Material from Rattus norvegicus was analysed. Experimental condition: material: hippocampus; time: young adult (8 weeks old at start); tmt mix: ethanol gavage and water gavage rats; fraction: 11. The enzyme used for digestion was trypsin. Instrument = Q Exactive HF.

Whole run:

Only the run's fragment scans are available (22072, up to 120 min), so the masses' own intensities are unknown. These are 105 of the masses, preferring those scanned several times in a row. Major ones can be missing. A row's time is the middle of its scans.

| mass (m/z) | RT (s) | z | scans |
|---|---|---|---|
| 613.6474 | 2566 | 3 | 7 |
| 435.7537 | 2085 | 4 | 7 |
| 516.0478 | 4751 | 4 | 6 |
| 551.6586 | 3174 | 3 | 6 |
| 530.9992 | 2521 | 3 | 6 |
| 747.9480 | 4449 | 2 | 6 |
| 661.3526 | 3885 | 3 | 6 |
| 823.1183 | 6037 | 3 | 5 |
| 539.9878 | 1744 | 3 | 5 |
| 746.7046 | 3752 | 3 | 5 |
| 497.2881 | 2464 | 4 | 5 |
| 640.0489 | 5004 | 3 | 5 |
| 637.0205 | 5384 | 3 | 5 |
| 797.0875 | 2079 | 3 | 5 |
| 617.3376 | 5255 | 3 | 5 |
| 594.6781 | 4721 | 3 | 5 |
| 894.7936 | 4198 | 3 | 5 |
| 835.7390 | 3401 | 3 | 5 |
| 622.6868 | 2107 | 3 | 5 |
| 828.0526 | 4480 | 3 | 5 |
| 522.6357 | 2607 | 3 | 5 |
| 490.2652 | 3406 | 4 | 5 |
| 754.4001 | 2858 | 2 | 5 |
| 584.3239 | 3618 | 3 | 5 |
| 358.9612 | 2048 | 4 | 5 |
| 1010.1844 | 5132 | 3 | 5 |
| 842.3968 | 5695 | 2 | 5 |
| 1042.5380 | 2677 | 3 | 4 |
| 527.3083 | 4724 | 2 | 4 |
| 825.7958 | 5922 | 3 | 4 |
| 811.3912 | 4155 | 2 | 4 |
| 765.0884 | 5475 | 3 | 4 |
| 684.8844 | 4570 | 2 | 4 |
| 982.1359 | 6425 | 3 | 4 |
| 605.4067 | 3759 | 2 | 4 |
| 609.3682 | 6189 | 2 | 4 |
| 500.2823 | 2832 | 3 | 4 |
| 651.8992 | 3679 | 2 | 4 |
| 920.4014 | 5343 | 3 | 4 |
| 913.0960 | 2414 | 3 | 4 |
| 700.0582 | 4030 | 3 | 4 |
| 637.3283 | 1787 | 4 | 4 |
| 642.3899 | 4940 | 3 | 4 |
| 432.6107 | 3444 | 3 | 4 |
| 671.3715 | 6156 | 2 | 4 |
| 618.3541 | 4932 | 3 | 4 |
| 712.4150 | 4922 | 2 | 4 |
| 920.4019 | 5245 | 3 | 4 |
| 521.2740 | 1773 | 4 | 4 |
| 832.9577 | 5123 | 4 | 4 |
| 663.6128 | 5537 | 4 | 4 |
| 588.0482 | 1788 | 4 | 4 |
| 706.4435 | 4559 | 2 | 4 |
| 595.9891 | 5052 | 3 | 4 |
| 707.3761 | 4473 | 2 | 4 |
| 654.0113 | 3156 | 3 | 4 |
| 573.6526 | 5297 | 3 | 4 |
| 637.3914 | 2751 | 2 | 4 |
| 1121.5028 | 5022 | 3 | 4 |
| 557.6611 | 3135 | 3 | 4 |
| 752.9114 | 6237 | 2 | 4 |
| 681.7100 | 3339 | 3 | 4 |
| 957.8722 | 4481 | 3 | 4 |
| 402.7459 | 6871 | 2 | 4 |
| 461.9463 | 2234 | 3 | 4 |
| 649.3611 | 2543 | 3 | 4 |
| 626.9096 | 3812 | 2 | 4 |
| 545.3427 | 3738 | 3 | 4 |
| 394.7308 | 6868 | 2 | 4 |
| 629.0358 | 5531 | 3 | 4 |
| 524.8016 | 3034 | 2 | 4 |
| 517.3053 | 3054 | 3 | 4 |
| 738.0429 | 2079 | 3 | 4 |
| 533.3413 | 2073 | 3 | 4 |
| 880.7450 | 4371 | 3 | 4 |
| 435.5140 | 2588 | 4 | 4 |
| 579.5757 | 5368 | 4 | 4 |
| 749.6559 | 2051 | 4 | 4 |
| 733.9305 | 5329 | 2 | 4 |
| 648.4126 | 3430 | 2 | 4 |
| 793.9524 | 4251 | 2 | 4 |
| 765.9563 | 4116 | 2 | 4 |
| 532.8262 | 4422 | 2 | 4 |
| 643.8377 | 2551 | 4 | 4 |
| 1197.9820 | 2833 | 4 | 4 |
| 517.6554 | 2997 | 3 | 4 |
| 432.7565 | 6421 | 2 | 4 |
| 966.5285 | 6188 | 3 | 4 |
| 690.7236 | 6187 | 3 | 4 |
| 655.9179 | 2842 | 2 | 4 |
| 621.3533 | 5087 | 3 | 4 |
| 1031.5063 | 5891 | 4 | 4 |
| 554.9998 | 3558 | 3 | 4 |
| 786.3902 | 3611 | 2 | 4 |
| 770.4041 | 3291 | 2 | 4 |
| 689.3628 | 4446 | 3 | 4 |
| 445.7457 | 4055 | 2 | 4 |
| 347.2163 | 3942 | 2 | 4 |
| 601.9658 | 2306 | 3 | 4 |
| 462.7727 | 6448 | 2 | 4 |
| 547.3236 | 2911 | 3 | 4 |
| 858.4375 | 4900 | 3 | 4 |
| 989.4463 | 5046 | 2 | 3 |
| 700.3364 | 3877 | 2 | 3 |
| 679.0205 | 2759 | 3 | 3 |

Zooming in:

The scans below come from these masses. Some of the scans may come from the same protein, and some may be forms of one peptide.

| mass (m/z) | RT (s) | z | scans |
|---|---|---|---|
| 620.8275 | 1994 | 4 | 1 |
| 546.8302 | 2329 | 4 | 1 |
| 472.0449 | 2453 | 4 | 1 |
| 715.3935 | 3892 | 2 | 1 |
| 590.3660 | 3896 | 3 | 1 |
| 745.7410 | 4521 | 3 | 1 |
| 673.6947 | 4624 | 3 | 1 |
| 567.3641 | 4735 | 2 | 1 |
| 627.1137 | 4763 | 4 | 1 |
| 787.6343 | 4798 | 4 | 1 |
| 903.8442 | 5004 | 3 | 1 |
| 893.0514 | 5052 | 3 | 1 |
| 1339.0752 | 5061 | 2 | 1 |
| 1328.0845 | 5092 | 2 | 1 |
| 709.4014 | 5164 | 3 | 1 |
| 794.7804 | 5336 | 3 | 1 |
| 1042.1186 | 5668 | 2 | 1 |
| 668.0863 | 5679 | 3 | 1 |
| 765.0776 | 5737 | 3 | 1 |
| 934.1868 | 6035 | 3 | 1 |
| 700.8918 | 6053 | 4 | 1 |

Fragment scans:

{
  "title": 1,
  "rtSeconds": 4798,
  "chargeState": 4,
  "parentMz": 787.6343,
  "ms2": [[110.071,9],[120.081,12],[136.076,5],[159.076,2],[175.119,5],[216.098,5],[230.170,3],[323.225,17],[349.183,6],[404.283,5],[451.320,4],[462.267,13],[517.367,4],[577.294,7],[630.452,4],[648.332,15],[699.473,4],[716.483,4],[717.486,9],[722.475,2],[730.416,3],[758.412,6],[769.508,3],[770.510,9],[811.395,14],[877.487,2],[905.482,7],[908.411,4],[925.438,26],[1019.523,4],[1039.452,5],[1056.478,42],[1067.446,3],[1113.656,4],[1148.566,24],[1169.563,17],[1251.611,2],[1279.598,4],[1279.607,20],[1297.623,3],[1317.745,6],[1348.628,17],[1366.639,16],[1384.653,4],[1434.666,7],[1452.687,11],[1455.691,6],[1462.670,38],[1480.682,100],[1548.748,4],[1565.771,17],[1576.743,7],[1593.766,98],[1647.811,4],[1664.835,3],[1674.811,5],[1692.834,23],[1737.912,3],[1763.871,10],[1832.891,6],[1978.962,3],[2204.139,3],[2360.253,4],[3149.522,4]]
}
Labelled peaks: 175.119 -> y1 +R, 349.183 -> y3 +SS, 462.267 -> y4 +I, 577.294 -> y5 +D, 648.332 -> y6 +A, 811.395 -> y7 +Y, 925.438 -> y8 +N, 1056.478 -> y9 +M, 1169.563 -> y10 +I, 1297.623 -> y11 +Q, 1384.653 -> y12 +S, 1455.691 -> y13 +A, 758.412 -> b4, 905.482 -> b5 +F, 1019.523 -> b6 +N, 1148.566 -> b7 +E, 1279.607 -> b8 +M, 1366.639 -> b9 +S, 1480.682 -> b10 +N, 1593.766 -> b11 +L, 1692.834 -> b12 +V, 1763.871 -> b13 +A, 1978.962 -> b15 +SQ, 908.411 -> y8-17, 1039.452 -> y9-17, 1348.628 -> b9-18, 1462.670 -> b10-18, 1576.743 -> b11-17, 1674.811 -> b12-18, 1832.891 -> b14-18, 730.416 -> a4, 877.487 -> a5, 1251.611 -> a8, 1452.687 -> a10, 1565.771 -> a11, 1664.835 -> a12, 159.076 -> internal-AS, 216.098 -> internal-SQ, 110.071 -> imm. H, 120.081 -> imm. F, 136.076 -> imm. Y
Sequence: [TMTpro]-TSQHFNEMSNLVASQIMNYADISSR
Est. probability: 0.99
Source protein: Ras-specific guanine nucleotide-releasing factor 2 (Rasgrf2, Q99JE4)

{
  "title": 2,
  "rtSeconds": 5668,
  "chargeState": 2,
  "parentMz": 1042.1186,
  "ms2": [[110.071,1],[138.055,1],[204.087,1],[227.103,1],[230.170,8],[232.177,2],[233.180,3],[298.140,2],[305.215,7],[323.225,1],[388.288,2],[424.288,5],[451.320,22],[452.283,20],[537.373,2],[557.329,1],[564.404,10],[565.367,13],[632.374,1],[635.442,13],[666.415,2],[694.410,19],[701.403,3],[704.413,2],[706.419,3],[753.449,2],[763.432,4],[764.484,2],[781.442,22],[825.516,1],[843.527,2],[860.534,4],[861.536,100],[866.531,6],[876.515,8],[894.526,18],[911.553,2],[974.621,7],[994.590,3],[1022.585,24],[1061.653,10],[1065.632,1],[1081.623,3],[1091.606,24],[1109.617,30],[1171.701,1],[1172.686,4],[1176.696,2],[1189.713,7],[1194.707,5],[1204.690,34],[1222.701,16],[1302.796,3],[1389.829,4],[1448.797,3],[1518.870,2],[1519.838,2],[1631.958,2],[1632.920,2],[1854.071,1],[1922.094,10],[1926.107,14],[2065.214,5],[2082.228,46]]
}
Labelled peaks: 451.320 -> y1 +K[TMTpro], 564.404 -> y2 +L, 635.442 -> y3 +A, 764.484 -> y4 +E, 861.536 -> y5 +P, 974.621 -> y6 +I, 1061.653 -> y7 +S, 1189.713 -> y8 +Q, 1302.796 -> y9 +I, 1389.829 -> y10 +S, 1518.870 -> y11 +E, 1631.958 -> y12 +I, 452.283 -> b1 +[TMTpro]-F, 565.367 -> b2 +I, 694.410 -> b3 +E, 781.442 -> b4 +S, 894.526 -> b5 +I, 1022.585 -> b6 +Q, 1109.617 -> b7 +S, 1222.701 -> b8 +I, 1448.797 -> b10 +PE, 1519.838 -> b11 +A, 1632.920 -> b12 +L, 843.527 -> y5-18, 1171.701 -> y8-18, 1172.686 -> y8-17, 763.432 -> b4-18, 876.515 -> b5-18, 1091.606 -> b7-18, 1204.690 -> b8-18, 424.288 -> a1, 537.373 -> a2, 666.415 -> a3, 753.449 -> a4, 866.531 -> a5, 994.590 -> a6, 1081.623 -> a7, 1194.707 -> a8, 227.103 -> internal-PE, 298.140 -> internal-PEA, 305.215 -> whole tag
Sequence: [TMTpro]-FIESIQSIPEALK[TMTpro]
Est. probability: 0.99
Source protein: Required for meiotic nuclear division 1 homolog (Rmnd1, E9PU34)

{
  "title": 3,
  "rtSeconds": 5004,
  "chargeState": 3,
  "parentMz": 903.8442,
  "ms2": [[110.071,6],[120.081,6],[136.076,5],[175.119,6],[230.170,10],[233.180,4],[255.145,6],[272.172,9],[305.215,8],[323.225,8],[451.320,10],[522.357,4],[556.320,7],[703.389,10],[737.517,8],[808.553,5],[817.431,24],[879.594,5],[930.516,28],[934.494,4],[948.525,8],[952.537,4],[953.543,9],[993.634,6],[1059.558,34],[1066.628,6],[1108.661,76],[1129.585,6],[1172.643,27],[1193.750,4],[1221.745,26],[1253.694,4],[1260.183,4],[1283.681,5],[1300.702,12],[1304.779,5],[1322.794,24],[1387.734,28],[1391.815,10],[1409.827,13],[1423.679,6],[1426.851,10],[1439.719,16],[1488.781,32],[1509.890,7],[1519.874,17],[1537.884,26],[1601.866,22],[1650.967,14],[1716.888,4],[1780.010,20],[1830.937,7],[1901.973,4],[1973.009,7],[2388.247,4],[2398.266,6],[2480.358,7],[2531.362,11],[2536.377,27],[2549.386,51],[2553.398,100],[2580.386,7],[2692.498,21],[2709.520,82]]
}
Labelled peaks: 175.119 -> y1 +R, 272.172 -> y2 +P, 556.320 -> y5 +GNL, 703.389 -> y6 +F, 817.431 -> y7 +N, 930.516 -> y8 +I, 1059.558 -> y9 +E, 1172.643 -> y10 +L, 1300.702 -> y11 +Q, 1387.734 -> y12 +S, 1488.781 -> y13 +T, 1601.866 -> y14 +I, 1716.888 -> y15 +D, 1830.937 -> y16 +N, 1901.973 -> y17 +A, 1973.009 -> y18 +A, 737.517 -> b1 +[TMTpro]-K[TMTpro], 808.553 -> b2 +A, 879.594 -> b3 +A, 993.634 -> b4 +N, 1108.661 -> b5 +D, 1221.745 -> b6 +I, 1322.794 -> b7 +T, 1409.827 -> b8 +S, 1537.884 -> b9 +Q, 1650.967 -> b10 +L, 1780.010 -> b11 +E, 255.145 -> y2-17, 1283.681 -> y11-17, 1304.779 -> b7-18, 1391.815 -> b8-18, 1519.874 -> b9-18, 1193.750 -> a6, 1509.890 -> a9, 2709.520 -> precursor, 120.081 -> imm. F, 305.215 -> whole tag
Sequence: [TMTpro]-K[TMTpro]AANDITSQLEINFGNLPR
Est. probability: 0.99
Source protein: Intracellular hyaluronan-binding protein 4 (Habp4, A1L1K8)

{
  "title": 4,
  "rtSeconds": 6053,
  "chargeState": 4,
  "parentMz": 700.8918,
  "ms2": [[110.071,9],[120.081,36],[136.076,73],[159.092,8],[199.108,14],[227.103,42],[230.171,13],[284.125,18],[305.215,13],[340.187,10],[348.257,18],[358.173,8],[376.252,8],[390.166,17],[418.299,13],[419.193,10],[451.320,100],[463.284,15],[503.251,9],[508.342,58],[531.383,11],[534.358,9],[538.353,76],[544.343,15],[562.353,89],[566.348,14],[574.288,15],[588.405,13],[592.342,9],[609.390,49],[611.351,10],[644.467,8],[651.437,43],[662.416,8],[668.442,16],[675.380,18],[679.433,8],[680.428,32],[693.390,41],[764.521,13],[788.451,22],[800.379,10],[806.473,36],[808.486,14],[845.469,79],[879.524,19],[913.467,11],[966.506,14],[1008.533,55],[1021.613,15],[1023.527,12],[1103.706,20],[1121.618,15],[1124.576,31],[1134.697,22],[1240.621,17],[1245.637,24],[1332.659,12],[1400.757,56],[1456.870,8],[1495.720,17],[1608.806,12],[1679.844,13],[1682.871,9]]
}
Labelled peaks: 451.320 -> y1 +K[TMTpro], 538.353 -> y2 +S, 651.437 -> y3 +L, 764.521 -> y4 +I, 1103.706 -> y7 +PEI, 592.342 -> b2 +[TMTpro]-TW, 693.390 -> b3 +T, 806.473 -> b4 +L, 966.506 -> b5 +C[Carbamidomethyl], 1023.527 -> b6 +G, 1124.576 -> b7 +T, 675.380 -> b3-18, 1332.659 -> b9-18, 1495.720 -> b10-18, 1608.806 -> b11-18, 1679.844 -> b12-18, 340.187 -> internal-PEI, 390.166 -> internal-PEY, 503.251 -> internal-PEYL, 574.288 -> internal-PEYLA, 136.076 -> imm. Y, 159.092 -> imm. W, 305.215 -> whole tag
Sequence: [TMTpro]-TWTLC[Carbamidomethyl]GTPEYLAPEIILSK[TMTpro]
Est. probability: 0.99
Source protein: cAMP-dependent protein kinase catalytic subunit alpha (Prkaca, P27791) (or a close relative)

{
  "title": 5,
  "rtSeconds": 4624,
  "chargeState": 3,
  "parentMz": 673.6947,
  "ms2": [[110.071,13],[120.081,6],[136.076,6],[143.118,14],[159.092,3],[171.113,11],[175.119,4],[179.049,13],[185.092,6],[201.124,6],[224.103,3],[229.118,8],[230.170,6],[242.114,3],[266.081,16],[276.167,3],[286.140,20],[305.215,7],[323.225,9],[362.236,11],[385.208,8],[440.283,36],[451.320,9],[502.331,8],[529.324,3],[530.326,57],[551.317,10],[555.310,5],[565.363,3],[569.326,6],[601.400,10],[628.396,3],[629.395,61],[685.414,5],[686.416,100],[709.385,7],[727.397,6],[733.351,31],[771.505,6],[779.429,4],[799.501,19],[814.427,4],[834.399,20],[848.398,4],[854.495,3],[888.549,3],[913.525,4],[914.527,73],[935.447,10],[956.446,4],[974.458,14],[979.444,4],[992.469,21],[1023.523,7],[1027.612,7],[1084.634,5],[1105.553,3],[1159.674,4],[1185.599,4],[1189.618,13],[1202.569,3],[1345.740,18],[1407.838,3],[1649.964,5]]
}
Labelled peaks: none
Sequence: unassigned

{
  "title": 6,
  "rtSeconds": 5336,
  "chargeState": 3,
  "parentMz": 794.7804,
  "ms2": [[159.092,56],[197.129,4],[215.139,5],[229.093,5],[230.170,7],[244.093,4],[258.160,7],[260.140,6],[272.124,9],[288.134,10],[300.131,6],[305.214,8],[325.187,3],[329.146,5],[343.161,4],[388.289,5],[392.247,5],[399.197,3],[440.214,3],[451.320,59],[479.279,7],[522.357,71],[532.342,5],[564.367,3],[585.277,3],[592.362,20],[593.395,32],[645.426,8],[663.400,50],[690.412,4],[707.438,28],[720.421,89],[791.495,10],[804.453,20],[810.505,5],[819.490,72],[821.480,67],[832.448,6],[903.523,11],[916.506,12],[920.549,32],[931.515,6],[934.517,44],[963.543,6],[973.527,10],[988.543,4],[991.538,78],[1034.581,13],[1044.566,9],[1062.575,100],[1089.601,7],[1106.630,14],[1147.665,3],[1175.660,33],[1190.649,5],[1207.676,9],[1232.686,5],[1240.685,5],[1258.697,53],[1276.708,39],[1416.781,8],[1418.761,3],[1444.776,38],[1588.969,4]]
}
Labelled peaks: 451.320 -> y1 +K[TMTpro], 522.357 -> y2 +A, 593.395 -> y3 +A, 707.438 -> y4 +N, 821.480 -> y5 +N, 920.549 -> y6 +V, 1106.630 -> y7 +W, 1207.676 -> y8 +T, 392.247 -> b1 +[TMTpro]-S, 479.279 -> b2 +S, 592.362 -> b3 +L, 663.400 -> b4 +A, 720.421 -> b5 +G, 819.490 -> b6 +V, 934.517 -> b7 +D, 991.538 -> b8 +G, 1062.575 -> b9 +A, 1175.660 -> b10 +L, 1276.708 -> b11 +T, 690.412 -> y4-17, 804.453 -> y5-17, 903.523 -> y6-17, 1089.601 -> y7-17, 1190.649 -> y8-17, 916.506 -> b7-18, 973.527 -> b8-18, 1044.566 -> b9-18, 1258.697 -> b11-18, 1444.776 -> b12-18, 564.367 -> a3, 791.495 -> a6, 963.543 -> a8, 1034.581 -> a9, 1147.665 -> a10, 197.129 -> internal-LT-18, 215.139 -> internal-LT, 229.093 -> internal-NN, 244.093 -> internal-DGA, 260.140 -> internal-TW-28, 272.124 -> internal-GVD, 288.134 -> internal-TW, 300.131 -> internal-NNA, 329.146 -> internal-GVDG, 343.161 -> internal-AGVD, 399.197 -> internal-VNNA, 159.092 -> imm. W, 305.214 -> whole tag
Sequence: [TMTpro]-SSLAGVDGALTWVNNAAK[TMTpro]
Est. probability: 0.99
Source protein: DNA topoisomerase 2 (Top2b, A0A8I5Y7L4)

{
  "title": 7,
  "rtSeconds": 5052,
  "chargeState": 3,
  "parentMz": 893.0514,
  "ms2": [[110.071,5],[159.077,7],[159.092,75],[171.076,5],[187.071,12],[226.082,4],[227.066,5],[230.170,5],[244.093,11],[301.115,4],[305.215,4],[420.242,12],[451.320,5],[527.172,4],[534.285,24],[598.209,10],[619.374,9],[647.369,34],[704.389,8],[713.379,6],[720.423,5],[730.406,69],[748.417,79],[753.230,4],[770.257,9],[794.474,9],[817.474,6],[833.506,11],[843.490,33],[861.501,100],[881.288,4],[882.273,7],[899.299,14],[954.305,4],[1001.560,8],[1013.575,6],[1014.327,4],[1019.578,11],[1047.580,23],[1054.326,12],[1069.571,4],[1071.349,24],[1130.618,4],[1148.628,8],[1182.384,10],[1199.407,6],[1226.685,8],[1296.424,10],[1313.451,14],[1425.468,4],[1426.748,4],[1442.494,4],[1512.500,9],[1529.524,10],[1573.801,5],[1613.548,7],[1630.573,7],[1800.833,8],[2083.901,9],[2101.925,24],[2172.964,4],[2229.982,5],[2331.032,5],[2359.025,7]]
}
Labelled peaks: 1014.327 -> y10, 1071.349 -> y11 +G, 1199.407 -> y12 +Q, 1313.451 -> y13 +N, 1442.494 -> y14 +E, 1529.524 -> y15 +S, 1630.573 -> y16 +T, 420.242 -> b1 +[TMTpro]-D, 534.285 -> b2 +N, 647.369 -> b3 +L, 748.417 -> b4 +T, 861.501 -> b5 +L, 1047.580 -> b6 +W, 1148.628 -> b7 +T, 1800.833 -> b13, 2101.925 -> b16 +EGD, 2172.964 -> b17 +A, 2229.982 -> b18 +G, 2359.025 -> b19 +E, 244.093 -> y2-18, 301.115 -> y3-18, 1054.326 -> y11-17, 1182.384 -> y12-17, 1296.424 -> y13-17, 1425.468 -> y14-17, 1512.500 -> y15-17, 1613.548 -> y16-17, 730.406 -> b4-18, 843.490 -> b5-18, 1130.618 -> b7-18, 2083.901 -> b16-18, 619.374 -> a3, 720.423 -> a4, 833.506 -> a5, 1019.578 -> a6, 2331.032 -> a19, 159.077 -> internal-EG-28, 187.071 -> internal-EG, 159.092 -> imm. W, 305.215 -> whole tag
Sequence: [TMTpro]-DNLTLWTSENQGDEGDAGEGEN + a sodium ion in place of a proton (+21.982 Da) (site open)
Est. probability: 0.90
Source protein: 14-3-3 protein beta/alpha (Ywhab, P35213)

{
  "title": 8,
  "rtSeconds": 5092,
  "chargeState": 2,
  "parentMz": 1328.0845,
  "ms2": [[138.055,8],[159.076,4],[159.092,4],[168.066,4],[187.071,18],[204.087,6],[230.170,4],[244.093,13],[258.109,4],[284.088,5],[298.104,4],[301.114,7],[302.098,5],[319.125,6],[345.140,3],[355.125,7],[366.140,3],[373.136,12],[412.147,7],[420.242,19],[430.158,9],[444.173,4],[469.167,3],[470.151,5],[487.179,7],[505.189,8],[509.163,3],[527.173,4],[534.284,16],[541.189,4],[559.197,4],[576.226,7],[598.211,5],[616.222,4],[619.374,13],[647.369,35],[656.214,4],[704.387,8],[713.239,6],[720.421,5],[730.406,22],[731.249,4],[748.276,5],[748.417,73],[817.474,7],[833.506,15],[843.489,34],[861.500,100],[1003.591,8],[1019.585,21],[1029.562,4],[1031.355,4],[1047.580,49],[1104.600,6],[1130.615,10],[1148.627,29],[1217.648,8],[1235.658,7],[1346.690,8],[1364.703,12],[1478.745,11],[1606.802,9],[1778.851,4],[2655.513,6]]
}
Against scan 7, this peptide measures about 21.98 Da lighter. Recurring here: that scan's b1, b2, b3, b4, b5, b6 and b7. Shifted by that mass: that scan's b13 to 1778.851.
Labelled peaks: 319.125 -> y3 +GEN, 505.189 -> y5 +GE, 576.226 -> y6 +A, 748.276 -> y8 +GD, 420.242 -> b1 +[TMTpro]-D, 534.284 -> b2 +N, 647.369 -> b3 +L, 748.417 -> b4 +T, 861.500 -> b5 +L, 1047.580 -> b6 +W, 1148.627 -> b7 +T, 1235.658 -> b8 +S, 1364.703 -> b9 +E, 1478.745 -> b10 +N, 1606.802 -> b11 +Q, 1778.851 -> b13 +GD, 244.093 -> y2-18, 301.114 -> y3-18, 302.098 -> y3-17, 430.158 -> y4-18, 487.179 -> y5-18, 559.197 -> y6-17, 731.249 -> y8-17, 1031.355 -> y11-18, 730.406 -> b4-18, 843.489 -> b5-18, 1029.562 -> b6-18, 1130.615 -> b7-18, 1217.648 -> b8-18, 1346.690 -> b9-18, 619.374 -> a3, 720.421 -> a4, 833.506 -> a5, 1019.585 -> a6, 159.076 -> internal-EG-28, 187.071 -> internal-EG, 258.109 -> internal-AGE, 373.136 -> internal-EGDA, 159.092 -> imm. W
Sequence: [TMTpro]-DNLTLWTSENQGDEGDAGEGEN
Est. probability: 0.99
Source protein: 14-3-3 protein beta/alpha (Ywhab, P35213)

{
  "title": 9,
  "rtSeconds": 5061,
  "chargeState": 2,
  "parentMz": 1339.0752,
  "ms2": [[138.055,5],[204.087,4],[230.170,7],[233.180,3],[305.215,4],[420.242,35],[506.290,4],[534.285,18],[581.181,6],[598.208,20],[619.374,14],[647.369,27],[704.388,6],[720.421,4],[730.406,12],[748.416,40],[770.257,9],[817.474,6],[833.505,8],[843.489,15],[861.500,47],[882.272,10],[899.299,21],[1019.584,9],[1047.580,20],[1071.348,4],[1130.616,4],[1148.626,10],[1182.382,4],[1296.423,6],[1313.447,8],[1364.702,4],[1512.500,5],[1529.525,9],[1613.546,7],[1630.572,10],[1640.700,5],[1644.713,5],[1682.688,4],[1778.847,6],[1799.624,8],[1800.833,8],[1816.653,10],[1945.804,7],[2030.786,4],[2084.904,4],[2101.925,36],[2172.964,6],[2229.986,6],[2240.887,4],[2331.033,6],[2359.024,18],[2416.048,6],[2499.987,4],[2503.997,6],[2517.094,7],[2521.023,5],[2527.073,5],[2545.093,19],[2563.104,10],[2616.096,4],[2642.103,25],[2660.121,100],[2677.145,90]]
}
The same neutral mass as scan 7, in a different charge state and at about the same time. A modification may sit on another residue here, which would move the fragments between the two sites. The peaks in common include scan 7's b16, b17, b18, b19, y11, y13, y15 and y16.
Labelled peaks: 770.257 -> y8, 899.299 -> y9 +E, 1071.348 -> y11 +GD, 1313.447 -> y13 +NQ, 1529.525 -> y15 +SE, 1630.572 -> y16 +T, 1816.653 -> y17 +W, 2030.786 -> y19 +TL, 420.242 -> b1 +[TMTpro]-D, 534.285 -> b2 +N, 647.369 -> b3 +L, 748.416 -> b4 +T, 861.500 -> b5 +L, 1047.580 -> b6 +W, 1148.626 -> b7 +T, 1364.702 -> b9 +SE, 1778.847 -> b13, 2101.925 -> b16 +EGD[Cation:Na], 2172.964 -> b17 +A, 2229.986 -> b18 +G, 2359.024 -> b19 +E, 2416.048 -> b20 +G, 2545.093 -> b21 +E, 882.272 -> y9-17, 1182.382 -> y12-17, 1296.423 -> y13-17, 1512.500 -> y15-17, 1613.546 -> y16-17, 1799.624 -> y17-17, 2240.887 -> y21-17, 730.406 -> b4-18, 843.489 -> b5-18, 1130.616 -> b7-18, 2084.904 -> b16-17, 2527.073 -> b21-18, 506.290 -> a2, 619.374 -> a3, 720.421 -> a4, 833.505 -> a5, 1019.584 -> a6, 2331.033 -> a19, 2517.094 -> a21, 2677.145 -> precursor, 305.215 -> whole tag
Sequence: [TMTpro]-DNLTLWTSENQGDEGDAGEGEN plus a sodium ion in place of a proton (+21.982 Da), site not determined
Est. probability: 0.90
Source protein: 14-3-3 protein beta/alpha (Ywhab, P35213)

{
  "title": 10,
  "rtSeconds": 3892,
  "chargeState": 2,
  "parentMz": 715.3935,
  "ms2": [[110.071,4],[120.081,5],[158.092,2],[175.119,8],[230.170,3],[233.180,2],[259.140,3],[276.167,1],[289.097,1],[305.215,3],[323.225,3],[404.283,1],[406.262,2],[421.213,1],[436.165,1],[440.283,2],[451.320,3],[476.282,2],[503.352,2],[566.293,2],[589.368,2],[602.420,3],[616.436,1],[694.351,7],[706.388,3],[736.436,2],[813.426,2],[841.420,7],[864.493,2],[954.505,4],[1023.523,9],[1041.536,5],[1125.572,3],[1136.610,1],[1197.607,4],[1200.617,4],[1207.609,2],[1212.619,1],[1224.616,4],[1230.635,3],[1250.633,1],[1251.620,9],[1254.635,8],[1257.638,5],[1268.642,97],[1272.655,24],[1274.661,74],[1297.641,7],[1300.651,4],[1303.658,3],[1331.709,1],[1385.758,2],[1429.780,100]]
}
Labelled peaks: 175.119 -> y1 +R, 276.167 -> y2 +T, 476.282 -> y4 +SI, 589.368 -> y5 +L, 736.436 -> y6 +F, 864.493 -> y7 +Q, 406.262 -> b1 +[TMTpro]-T, 566.293 -> b2 +C[Carbamidomethyl], 694.351 -> b3 +Q, 841.420 -> b4 +F, 954.505 -> b5 +L, 1041.536 -> b6 +S, 158.092 -> y1-17, 259.140 -> y2-17, 1023.523 -> b6-18, 1136.610 -> b7-18, 813.426 -> a4, 706.388 -> precursor-18(2+), 1429.780 -> precursor, 120.081 -> imm. F, 305.215 -> whole tag
Sequence: [TMTpro]-TC[Carbamidomethyl]QFLSITR
Est. probability: 0.90
Source protein: Required for meiotic nuclear division 1 homolog (Rmnd1, E9PU34)

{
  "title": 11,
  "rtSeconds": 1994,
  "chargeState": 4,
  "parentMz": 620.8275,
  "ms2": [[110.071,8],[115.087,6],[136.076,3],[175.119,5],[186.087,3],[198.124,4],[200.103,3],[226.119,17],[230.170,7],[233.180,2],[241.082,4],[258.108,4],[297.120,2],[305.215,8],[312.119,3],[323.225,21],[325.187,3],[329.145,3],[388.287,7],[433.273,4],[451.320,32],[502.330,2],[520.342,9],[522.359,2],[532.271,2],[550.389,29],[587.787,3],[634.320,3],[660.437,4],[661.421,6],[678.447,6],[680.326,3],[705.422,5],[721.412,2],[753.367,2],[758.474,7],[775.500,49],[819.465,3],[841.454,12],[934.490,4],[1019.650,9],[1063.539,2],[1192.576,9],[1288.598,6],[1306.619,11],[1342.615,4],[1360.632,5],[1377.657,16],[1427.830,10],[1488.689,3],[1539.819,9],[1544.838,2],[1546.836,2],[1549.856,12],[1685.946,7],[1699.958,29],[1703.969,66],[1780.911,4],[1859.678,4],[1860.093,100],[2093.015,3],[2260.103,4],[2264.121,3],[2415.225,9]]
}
Labelled peaks: 451.320 -> y1 +K[TMTpro], 550.389 -> y2 +V, 678.447 -> y3 +Q, 775.500 -> y4 +P, 520.342 -> b2 +SK[TMTpro], 705.422 -> b4 +GQ, 819.465 -> b5 +N, 934.490 -> b6 +D, 1063.539 -> b7 +E, 532.271 -> b7(2+), 1192.576 -> b8 +E, 1306.619 -> b9 +N, 1377.657 -> b10 +A, 753.367 -> b11(2+) +Q, 660.437 -> y3-18, 661.421 -> y3-17, 758.474 -> y4-17, 502.330 -> b2-18, 587.787 -> b8-18(2+), 1288.598 -> b9-18, 1360.632 -> b10-17, 680.326 -> b10-18(2+), 1488.689 -> b11-17, 325.187 -> internal-PQV, 329.145 -> internal-AQE, 305.215 -> whole tag
Sequence: SK[TMTpro]GQNDEENAQEAPQVK[TMTpro]
Est. probability: 0.99
Source protein: Mono-ADP ribosylhydrolase 2 (Macrod2, A0A8I5ZYG2)

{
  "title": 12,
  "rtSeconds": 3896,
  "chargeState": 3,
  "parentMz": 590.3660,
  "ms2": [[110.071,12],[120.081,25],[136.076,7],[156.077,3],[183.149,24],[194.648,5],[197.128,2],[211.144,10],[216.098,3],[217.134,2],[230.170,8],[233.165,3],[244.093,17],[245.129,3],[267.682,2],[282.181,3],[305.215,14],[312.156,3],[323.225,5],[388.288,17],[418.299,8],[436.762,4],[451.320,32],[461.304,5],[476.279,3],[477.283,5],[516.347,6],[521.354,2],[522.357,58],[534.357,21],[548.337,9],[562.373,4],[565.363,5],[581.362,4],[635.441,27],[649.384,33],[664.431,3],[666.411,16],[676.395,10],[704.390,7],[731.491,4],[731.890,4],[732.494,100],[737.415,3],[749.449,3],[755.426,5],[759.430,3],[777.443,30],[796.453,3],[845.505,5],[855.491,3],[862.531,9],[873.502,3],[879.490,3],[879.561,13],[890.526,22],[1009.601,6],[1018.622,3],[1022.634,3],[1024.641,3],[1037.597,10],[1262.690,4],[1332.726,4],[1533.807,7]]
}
Labelled peaks: 451.320 -> y1 +K[TMTpro], 522.357 -> y2 +A, 635.441 -> y3 +L, 732.494 -> y4 +P, 879.561 -> y5 +F, 534.357 -> b2 +TK[TMTpro], 267.682 -> b2(2+), 649.384 -> b3 +D, 777.443 -> b4 +Q, 890.526 -> b5 +L, 1037.597 -> b6 +F, 862.531 -> y5-17, 516.347 -> b2-18, 759.430 -> b4-18, 873.502 -> b5-17, 436.762 -> b5-18(2+), 749.449 -> a4, 1009.601 -> a6, 183.149 -> internal-PL-28, 211.144 -> internal-PL, 216.098 -> internal-DQ-28, 217.134 -> internal-FP-28, 244.093 -> internal-DQ, 245.129 -> internal-FP, 282.181 -> internal-PLA, 548.337 -> internal-K[TMTpro]D, 676.395 -> internal-K[TMTpro]DQ, 120.081 -> imm. F, 305.215 -> whole tag
Sequence: TK[TMTpro]DQLFPLAK[TMTpro]
Est. probability: 0.99
Source protein: Nitric oxide synthase 1 (Nos1, P29476)

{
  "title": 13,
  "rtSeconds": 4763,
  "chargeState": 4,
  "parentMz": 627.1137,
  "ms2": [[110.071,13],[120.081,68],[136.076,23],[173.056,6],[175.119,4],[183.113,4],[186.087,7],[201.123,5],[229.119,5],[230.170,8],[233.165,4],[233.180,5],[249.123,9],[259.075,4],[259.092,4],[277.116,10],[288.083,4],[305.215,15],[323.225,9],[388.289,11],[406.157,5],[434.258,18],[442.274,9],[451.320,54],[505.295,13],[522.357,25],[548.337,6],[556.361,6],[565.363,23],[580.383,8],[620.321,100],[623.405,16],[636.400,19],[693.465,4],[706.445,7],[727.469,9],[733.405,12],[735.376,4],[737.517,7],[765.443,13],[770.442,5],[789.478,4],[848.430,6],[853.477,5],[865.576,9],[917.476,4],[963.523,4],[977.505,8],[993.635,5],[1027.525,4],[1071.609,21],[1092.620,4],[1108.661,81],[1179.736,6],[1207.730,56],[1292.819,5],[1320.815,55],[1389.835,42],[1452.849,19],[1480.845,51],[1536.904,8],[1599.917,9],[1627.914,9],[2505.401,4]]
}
Labelled peaks: 451.320 -> y1 +K[TMTpro], 565.363 -> y2 +N, 636.400 -> y3 +A, 765.443 -> y4 +E, 737.517 -> b1 +[TMTpro]-K[TMTpro], 865.576 -> b2 +Q, 993.635 -> b3 +Q, 1108.661 -> b4 +D, 1207.730 -> b5 +V, 1320.815 -> b6 +L, 1480.845 -> b7 +C[Carbamidomethyl], 1627.914 -> b8 +F, 548.337 -> y2-17, 1179.736 -> a5, 1292.819 -> a6, 1452.849 -> a7, 1599.917 -> a8, 186.087 -> internal-AN, 120.081 -> imm. F, 305.215 -> whole tag
Sequence: [TMTpro]-K[TMTpro]QQDVLC[Carbamidomethyl]FLEANK[TMTpro]
Est. probability: 0.99
Source protein: SH3 domain-binding glutamic acid-rich-like protein 1 (Sh3bgrl, A0A8I6GHH3)

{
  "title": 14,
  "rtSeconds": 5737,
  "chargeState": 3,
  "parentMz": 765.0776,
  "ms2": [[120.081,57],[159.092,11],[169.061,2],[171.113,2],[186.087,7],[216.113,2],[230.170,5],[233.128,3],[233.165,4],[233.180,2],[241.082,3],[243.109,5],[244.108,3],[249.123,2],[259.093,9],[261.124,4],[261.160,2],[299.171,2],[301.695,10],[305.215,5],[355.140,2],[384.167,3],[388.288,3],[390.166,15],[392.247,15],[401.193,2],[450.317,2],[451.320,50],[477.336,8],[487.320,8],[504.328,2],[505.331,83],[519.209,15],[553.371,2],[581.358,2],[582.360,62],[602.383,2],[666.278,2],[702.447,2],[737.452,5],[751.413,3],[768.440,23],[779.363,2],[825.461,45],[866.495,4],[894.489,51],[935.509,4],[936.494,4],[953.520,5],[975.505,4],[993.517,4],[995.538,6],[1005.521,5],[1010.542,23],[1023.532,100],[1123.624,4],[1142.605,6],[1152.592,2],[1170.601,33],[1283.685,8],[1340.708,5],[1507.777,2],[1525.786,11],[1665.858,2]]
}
Labelled peaks: 451.320 -> y1 +K[TMTpro], 582.360 -> y2 +M, 768.440 -> y3 +W, 825.461 -> y4 +G, 953.520 -> y5 +Q, 1010.542 -> y6 +G, 1123.624 -> y7 +L, 392.247 -> b1 +[TMTpro]-S, 505.331 -> b2 +I, 602.383 -> b3 +P, 894.489 -> b5 +YE, 1023.532 -> b6 +E, 1170.601 -> b7 +F, 1283.685 -> b8 +L, 1340.708 -> b9 +G, 1525.786 -> b11 +QG, 751.413 -> y3-17, 936.494 -> y5-17, 993.517 -> y6-17, 487.320 -> b2-18, 1005.521 -> b6-18, 1152.592 -> b7-18, 1507.777 -> b11-18, 477.336 -> a2, 866.495 -> a5, 995.538 -> a6, 1142.605 -> a7, 171.113 -> internal-LG, 186.087 -> internal-GQ, 216.113 -> internal-GW-28, 233.128 -> internal-PY-28, 233.165 -> internal-FL-28, 241.082 -> internal-EE-18, 243.109 -> internal-GQG, 244.108 -> internal-GW, 259.093 -> internal-EE, 261.124 -> internal-PY, 261.160 -> internal-FL, 299.171 -> internal-LGQ, 390.166 -> internal-PYE, 519.209 -> internal-PYEE, 666.278 -> internal-PYEEF, 779.363 -> internal-PYEEFL, 120.081 -> imm. F, 159.092 -> imm. W, 305.215 -> whole tag
Sequence: [TMTpro]-SIPYEEFLGQGWMK[TMTpro]
Est. probability: 0.99
Source protein: Ras-specific guanine nucleotide-releasing factor 2 (Rasgrf2, Q99JE4)

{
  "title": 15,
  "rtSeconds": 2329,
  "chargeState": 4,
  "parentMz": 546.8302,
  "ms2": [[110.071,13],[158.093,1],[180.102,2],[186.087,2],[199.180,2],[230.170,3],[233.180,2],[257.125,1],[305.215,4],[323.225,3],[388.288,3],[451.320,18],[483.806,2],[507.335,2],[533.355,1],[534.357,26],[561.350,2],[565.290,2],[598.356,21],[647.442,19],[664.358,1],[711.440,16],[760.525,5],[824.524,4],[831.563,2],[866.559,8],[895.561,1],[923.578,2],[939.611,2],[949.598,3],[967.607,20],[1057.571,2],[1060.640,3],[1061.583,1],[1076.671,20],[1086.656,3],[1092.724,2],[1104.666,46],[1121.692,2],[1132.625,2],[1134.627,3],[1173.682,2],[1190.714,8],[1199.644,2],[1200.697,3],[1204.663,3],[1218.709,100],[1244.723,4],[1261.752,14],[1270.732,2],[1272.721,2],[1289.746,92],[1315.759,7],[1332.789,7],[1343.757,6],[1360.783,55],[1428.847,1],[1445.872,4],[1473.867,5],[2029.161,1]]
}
Labelled peaks: 451.320 -> y1 +K[TMTpro], 598.356 -> y2 +M[Oxidation], 711.440 -> y3 +I, 824.524 -> y4 +I, 895.561 -> y5 +A, 483.806 -> y6(2+) +A, 866.559 -> b2 +[TMTpro]-K[TMTpro]E, 967.607 -> b3 +T, 1104.666 -> b4 +H, 1218.709 -> b5 +N, 1289.746 -> b6 +A, 1360.783 -> b7 +A, 1473.867 -> b8 +I, 534.357 -> y2-64, 647.442 -> y3-64, 760.525 -> y4-64, 831.563 -> y5-64, 949.598 -> b3-18, 1086.656 -> b4-18, 1200.697 -> b5-18, 1272.721 -> b6-17, 1343.757 -> b7-17, 939.611 -> a3, 1076.671 -> a4, 1190.714 -> a5, 1261.752 -> a6, 1332.789 -> a7, 1445.872 -> a8, 158.093 -> internal-NA-28, 186.087 -> internal-NA, 257.125 -> internal-NAA, 110.071 -> imm. H, 305.215 -> whole tag
Sequence: [TMTpro]-K[TMTpro]ETHNAAIIM[Oxidation]K[TMTpro]
Est. probability: 0.99
Source protein: Glia maturation factor beta (Gmfb, Q63228)

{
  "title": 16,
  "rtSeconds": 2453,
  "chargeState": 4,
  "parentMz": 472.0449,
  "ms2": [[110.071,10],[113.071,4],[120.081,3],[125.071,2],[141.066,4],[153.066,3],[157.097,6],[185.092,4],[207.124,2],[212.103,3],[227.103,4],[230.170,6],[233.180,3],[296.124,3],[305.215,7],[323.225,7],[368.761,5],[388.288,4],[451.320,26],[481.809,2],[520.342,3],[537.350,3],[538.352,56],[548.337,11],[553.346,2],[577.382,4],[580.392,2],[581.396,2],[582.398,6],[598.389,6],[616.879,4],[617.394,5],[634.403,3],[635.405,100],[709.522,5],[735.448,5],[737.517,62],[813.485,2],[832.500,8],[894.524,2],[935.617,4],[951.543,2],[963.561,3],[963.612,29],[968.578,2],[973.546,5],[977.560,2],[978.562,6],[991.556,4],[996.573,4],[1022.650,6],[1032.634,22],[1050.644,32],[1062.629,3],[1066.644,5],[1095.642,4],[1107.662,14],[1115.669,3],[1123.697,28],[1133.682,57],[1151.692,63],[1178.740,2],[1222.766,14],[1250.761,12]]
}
Labelled peaks: 451.320 -> y1 +K[TMTpro], 538.352 -> y2 +S, 635.405 -> y3 +P, 737.517 -> b1 +[TMTpro]-K[TMTpro], 963.612 -> b3 +PE, 1050.644 -> b4 +S, 1151.692 -> b5 +T, 1250.761 -> b6 +V, 520.342 -> y2-18, 617.394 -> y3-18, 1032.634 -> b4-18, 1133.682 -> b5-18, 616.879 -> b6-18(2+), 709.522 -> a1, 935.617 -> a3, 1022.650 -> a4, 1123.697 -> a5, 1222.766 -> a6, 157.097 -> internal-PS-28, 185.092 -> internal-PS, 227.103 -> internal-PE, 305.215 -> whole tag
Sequence: [TMTpro]-K[TMTpro]PESTVPSK[TMTpro]
Est. probability: 0.99
Source protein: Intracellular hyaluronan-binding protein 4 (Habp4, A1L1K8)

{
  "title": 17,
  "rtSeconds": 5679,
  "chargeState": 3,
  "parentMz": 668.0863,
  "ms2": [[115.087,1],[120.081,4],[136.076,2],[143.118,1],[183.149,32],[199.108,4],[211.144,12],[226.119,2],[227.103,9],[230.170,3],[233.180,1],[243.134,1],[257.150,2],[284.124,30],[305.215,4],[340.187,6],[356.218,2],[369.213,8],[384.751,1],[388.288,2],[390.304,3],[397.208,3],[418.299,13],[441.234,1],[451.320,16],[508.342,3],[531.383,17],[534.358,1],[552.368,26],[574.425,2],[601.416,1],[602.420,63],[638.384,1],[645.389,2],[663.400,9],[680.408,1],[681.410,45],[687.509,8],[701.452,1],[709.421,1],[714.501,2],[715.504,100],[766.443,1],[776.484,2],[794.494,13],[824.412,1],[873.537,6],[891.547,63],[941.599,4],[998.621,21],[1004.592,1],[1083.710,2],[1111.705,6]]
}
Labelled peaks: 451.320 -> y1 +K[TMTpro], 552.368 -> y2 +T, 681.410 -> y3 +E, 794.494 -> y4 +I, 891.547 -> y5 +P, 418.299 -> b1 +[TMTpro]-L, 531.383 -> b2 +I, 602.420 -> b3 +A, 715.504 -> b4 +I, 941.599 -> b6 +PE, 998.621 -> b7 +G, 1111.705 -> b8 +I, 534.358 -> y2-18, 663.400 -> y3-18, 776.484 -> y4-18, 873.537 -> y5-18, 390.304 -> a1, 574.425 -> a3, 687.509 -> a4, 1083.710 -> a8, 183.149 -> internal-IP-28, 199.108 -> internal-PE-28, 211.144 -> internal-IP, 227.103 -> internal-PE, 243.134 -> internal-IE, 284.124 -> internal-PEG, 340.187 -> internal-IPE, 397.208 -> internal-IPEG, 441.234 -> internal-PIET, 305.215 -> whole tag
Sequence: [TMTpro]-LIAIPEGIPIETK[TMTpro]
Est. probability: 0.99
Source protein: Leucine rich repeat and Ig domain containing 2 (Lingo2, M0R752)

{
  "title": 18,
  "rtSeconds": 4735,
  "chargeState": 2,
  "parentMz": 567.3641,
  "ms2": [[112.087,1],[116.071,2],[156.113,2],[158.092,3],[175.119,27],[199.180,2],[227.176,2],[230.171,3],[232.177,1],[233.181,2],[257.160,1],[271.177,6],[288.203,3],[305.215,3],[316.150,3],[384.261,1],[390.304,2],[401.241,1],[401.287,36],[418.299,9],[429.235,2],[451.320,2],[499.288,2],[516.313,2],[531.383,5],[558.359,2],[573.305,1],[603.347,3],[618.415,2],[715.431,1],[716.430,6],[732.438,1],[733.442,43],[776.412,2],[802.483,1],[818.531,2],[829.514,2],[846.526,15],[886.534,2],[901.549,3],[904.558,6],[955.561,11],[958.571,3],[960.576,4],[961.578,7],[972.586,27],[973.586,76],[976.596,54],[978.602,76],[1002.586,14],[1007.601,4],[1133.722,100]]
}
Labelled peaks: 175.119 -> y1 +R, 288.203 -> y2 +I, 401.287 -> y3 +L, 516.313 -> y4 +D, 603.347 -> y5 +S, 716.430 -> y6 +I, 418.299 -> b1 +[TMTpro]-I, 531.383 -> b2 +I, 618.415 -> b3 +S, 733.442 -> b4 +D, 846.526 -> b5 +L, 158.092 -> y1-17, 271.177 -> y2-17, 384.261 -> y3-17, 499.288 -> y4-17, 715.431 -> b4-18, 390.304 -> a1, 818.531 -> a5, 558.359 -> precursor-18(2+), 1133.722 -> precursor, 316.150 -> internal-ISD, 429.235 -> internal-ISDL, 112.087 -> imm. R-17, 305.215 -> whole tag
Sequence: [TMTpro]-IISDLIR
Est. probability: 0.60
Not ruled out: [TMTpro]-LISDIIR (confidence 0.35)
The I/L forms fit the peaks equally well.
Source protein: Nitric oxide synthase 1 (Nos1, P29476)

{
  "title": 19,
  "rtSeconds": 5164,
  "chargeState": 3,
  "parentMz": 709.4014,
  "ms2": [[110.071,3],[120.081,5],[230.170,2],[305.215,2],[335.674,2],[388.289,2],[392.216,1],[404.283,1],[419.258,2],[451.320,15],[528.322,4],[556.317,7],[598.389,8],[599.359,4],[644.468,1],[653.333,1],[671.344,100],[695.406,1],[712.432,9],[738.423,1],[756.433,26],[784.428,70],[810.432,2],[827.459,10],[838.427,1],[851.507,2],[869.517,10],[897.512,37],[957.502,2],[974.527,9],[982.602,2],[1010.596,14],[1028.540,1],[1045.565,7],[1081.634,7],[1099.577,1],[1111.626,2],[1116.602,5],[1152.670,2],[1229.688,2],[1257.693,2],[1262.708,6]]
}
Labelled peaks: 451.320 -> y1 +K[TMTpro], 598.389 -> y2 +F, 712.432 -> y3 +N, 827.459 -> y4 +D, 974.527 -> y5 +F, 1045.565 -> y6 +A, 1116.602 -> y7 +A, 1229.688 -> y8 +L, 419.258 -> b2 +[TMTpro]-GG, 556.317 -> b3 +H, 671.344 -> b4 +D, 784.428 -> b5 +I, 897.512 -> b6 +I, 1010.596 -> b7 +L, 1081.634 -> b8 +A, 1152.670 -> b9 +A, 695.406 -> y3-17, 810.432 -> y4-17, 957.502 -> y5-17, 1028.540 -> y6-17, 1099.577 -> y7-17, 653.333 -> b4-18, 528.322 -> a3, 756.433 -> a5, 869.517 -> a6, 982.602 -> a7, 110.071 -> imm. H, 120.081 -> imm. F, 305.215 -> whole tag
Sequence: [TMTpro]-GGHDIILAAFDNFK[TMTpro]
Est. probability: 0.99
Source protein: Formin-like 1 (Fmnl1, A0A8I5ZYX6)

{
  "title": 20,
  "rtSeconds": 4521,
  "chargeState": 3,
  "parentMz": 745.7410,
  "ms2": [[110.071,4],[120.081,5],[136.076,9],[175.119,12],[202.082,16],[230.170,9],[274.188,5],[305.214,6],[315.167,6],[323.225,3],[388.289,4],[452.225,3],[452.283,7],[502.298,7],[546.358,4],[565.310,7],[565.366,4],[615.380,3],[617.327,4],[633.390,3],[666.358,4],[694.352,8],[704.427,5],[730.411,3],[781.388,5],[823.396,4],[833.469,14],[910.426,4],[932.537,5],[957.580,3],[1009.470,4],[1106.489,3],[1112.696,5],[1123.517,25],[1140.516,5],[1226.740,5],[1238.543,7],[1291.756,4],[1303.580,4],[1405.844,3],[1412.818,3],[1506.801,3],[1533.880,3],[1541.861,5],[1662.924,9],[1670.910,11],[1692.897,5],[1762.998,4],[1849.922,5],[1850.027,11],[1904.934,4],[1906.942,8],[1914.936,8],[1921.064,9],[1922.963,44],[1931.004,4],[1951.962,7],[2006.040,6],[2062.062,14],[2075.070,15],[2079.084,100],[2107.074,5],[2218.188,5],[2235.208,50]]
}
Labelled peaks: 175.119 -> y1 +R, 452.225 -> y3 +YN, 565.310 -> y4 +L, 694.352 -> y5 +E, 823.396 -> y6 +E, 1009.470 -> y7 +W, 1123.517 -> y8 +N, 1238.543 -> y9 +D, 452.283 -> b1 +[TMTpro]-F, 565.366 -> b2 +I, 1112.696 -> b4 +K[TMTpro]D, 1226.740 -> b5 +N, 1412.818 -> b6 +W, 1541.861 -> b7 +E, 1670.910 -> b8 +E, 1106.489 -> y8-17, 2235.208 -> precursor, 120.081 -> imm. F, 136.076 -> imm. Y, 305.214 -> whole tag
Sequence: [TMTpro]-FIK[TMTpro]DNWEELYNR
Est. probability: 0.99
Source protein: Aminopeptidase (Npepps, F1M9V7)

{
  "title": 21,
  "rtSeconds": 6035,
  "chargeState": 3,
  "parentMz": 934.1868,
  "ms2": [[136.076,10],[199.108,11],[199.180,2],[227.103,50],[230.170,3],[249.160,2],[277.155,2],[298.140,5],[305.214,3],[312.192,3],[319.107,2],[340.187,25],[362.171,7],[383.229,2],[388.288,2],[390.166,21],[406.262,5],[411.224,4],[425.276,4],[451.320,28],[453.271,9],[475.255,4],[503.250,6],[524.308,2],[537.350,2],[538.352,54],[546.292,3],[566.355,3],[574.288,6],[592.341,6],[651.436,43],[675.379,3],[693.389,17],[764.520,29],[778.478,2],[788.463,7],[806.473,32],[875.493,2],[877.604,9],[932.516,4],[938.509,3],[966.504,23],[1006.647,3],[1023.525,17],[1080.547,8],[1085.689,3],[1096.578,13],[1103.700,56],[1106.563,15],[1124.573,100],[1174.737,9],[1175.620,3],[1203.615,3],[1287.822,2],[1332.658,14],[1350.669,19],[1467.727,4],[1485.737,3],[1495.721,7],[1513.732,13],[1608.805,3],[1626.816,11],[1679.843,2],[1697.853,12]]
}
Same neutral mass as scan 4, in a different charge state and at about the same time. Shared peaks include scan 4's b5, b6, b7, y1, y2, y3, y4 and y7.
Labelled peaks: 451.320 -> y1 +K[TMTpro], 538.352 -> y2 +S, 651.436 -> y3 +L, 764.520 -> y4 +I, 877.604 -> y5 +I, 1006.647 -> y6 +E, 1103.700 -> y7 +P, 1174.737 -> y8 +A, 1287.822 -> y9 +L, 406.262 -> b1 +[TMTpro]-T, 592.341 -> b2 +W, 693.389 -> b3 +T, 806.473 -> b4 +L, 966.504 -> b5 +C[Carbamidomethyl], 1023.525 -> b6 +G, 1124.573 -> b7 +T, 1350.669 -> b9 +PE, 1513.732 -> b10 +Y, 1626.816 -> b11 +L, 1697.853 -> b12 +A, 1085.689 -> y7-18, 675.379 -> b3-18, 788.463 -> b4-18, 1106.563 -> b7-18, 1203.615 -> b8-18, 1332.658 -> b9-18, 1495.721 -> b10-18, 1608.805 -> b11-18, 1679.843 -> b12-18, 778.478 -> a4, 938.509 -> a5, 1096.578 -> a7, 1485.737 -> a10, 199.108 -> internal-TP, 227.103 -> internal-PE, 249.160 -> internal-YL-28, 277.155 -> internal-YL, 298.140 -> internal-APE, 319.107 -> internal-C[Carbamidomethyl]GT, 340.187 -> internal-PEI, 390.166 -> internal-PEY, 411.224 -> internal-LAPE, 453.271 -> internal-PEII, 503.250 -> internal-PEYL, 566.355 -> internal-PEIIL, 574.288 -> internal-PEYLA, 136.076 -> imm. Y, 305.214 -> whole tag
Sequence: [TMTpro]-TWTLC[Carbamidomethyl]GTPEYLAPEIILSK[TMTpro]
Est. probability: 0.99
Source protein: cAMP-dependent protein kinase catalytic subunit alpha (Prkaca, P27791) (or a close relative)

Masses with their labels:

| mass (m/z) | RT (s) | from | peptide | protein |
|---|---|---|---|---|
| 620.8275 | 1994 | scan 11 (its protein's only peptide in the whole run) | SK[TMTpro]GQNDEENAQEAPQVK[TMTpro] | Macrod2 (rests on one peptide) |
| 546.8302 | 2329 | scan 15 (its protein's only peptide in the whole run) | [TMTpro]-K[TMTpro]ETHNAAIIM[Oxidation]K[TMTpro] | Gmfb (rests on one peptide) |
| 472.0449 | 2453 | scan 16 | [TMTpro]-K[TMTpro]PESTVPSK[TMTpro] | Habp4 |
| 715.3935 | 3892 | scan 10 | [TMTpro]-TC[Carbamidomethyl]QFLSITR | Rmnd1 |
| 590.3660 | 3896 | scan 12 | TK[TMTpro]DQLFPLAK[TMTpro] | Nos1 |
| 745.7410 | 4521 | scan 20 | [TMTpro]-FIK[TMTpro]DNWEELYNR | Npepps |
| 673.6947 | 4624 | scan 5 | no label | - |
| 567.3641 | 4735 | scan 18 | [TMTpro]-IISDLIR (I or L uncertain) | Nos1 |
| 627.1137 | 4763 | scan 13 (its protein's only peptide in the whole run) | [TMTpro]-K[TMTpro]QQDVLC[Carbamidomethyl]FLEANK[TMTpro] | Sh3bgrl (rests on one peptide) |
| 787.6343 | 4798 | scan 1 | [TMTpro]-TSQHFNEMSNLVASQIMNYADISSR | Rasgrf2 |
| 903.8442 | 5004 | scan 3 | [TMTpro]-K[TMTpro]AANDITSQLEINFGNLPR | Habp4 |
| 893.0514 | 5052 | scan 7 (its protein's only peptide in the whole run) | [TMTpro]-DNLTLWTSENQGDEGDAGEGEN plus a sodium ion in place of a proton (+21.982 Da), site not determined | Ywhab (rests on one peptide) |
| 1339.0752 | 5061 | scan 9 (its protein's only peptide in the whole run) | [TMTpro]-DNLTLWTSENQGDEGDAGEGEN with a sodium ion in place of a proton (+21.982 Da) (unlocalised) | Ywhab (rests on one peptide) |
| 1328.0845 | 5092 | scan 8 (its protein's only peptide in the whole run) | [TMTpro]-DNLTLWTSENQGDEGDAGEGEN | Ywhab (rests on one peptide) |
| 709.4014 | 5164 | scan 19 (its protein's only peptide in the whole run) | [TMTpro]-GGHDIILAAFDNFK[TMTpro] | Fmnl1 (rests on one peptide) |
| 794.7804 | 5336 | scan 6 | [TMTpro]-SSLAGVDGALTWVNNAAK[TMTpro] | Top2b |
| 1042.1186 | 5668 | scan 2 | [TMTpro]-FIESIQSIPEALK[TMTpro] | Rmnd1 |
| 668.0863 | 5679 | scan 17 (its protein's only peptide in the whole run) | [TMTpro]-LIAIPEGIPIETK[TMTpro] | Lingo2 (rests on one peptide) |
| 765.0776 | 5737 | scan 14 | [TMTpro]-SIPYEEFLGQGWMK[TMTpro] | Rasgrf2 |
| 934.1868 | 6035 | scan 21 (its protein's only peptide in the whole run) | [TMTpro]-TWTLC[Carbamidomethyl]GTPEYLAPEIILSK[TMTpro] | Prkaca (or a close relative) (rests on one peptide) |
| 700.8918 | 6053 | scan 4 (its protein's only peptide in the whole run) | [TMTpro]-TWTLC[Carbamidomethyl]GTPEYLAPEIILSK[TMTpro] | Prkaca (or a close relative) (rests on one peptide) |

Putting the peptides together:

- Scans 1 and 14: 2 peptides of Ras-specific guanine nucleotide-releasing factor 2 (Rasgrf2, Q99JE4). These scans cover residues 973-986 and 999-1023 of its 1190 residues.
- Scans 2 and 10: 2 peptides of Required for meiotic nuclear division 1 homolog (Rmnd1, E9PU34). These scans cover residues 326-338 and 390-398 of its 450 residues.
- Scans 3 and 16: 2 peptides of Intracellular hyaluronan-binding protein 4 (Habp4, A1L1K8). These scans cover residues 311-319 and 346-364 of its 411 residues.
- Scans 12 and 18: 2 peptides of Nitric oxide synthase 1 (Nos1, P29476). These scans cover residues 42-48 and 350-359 of its 1429 residues.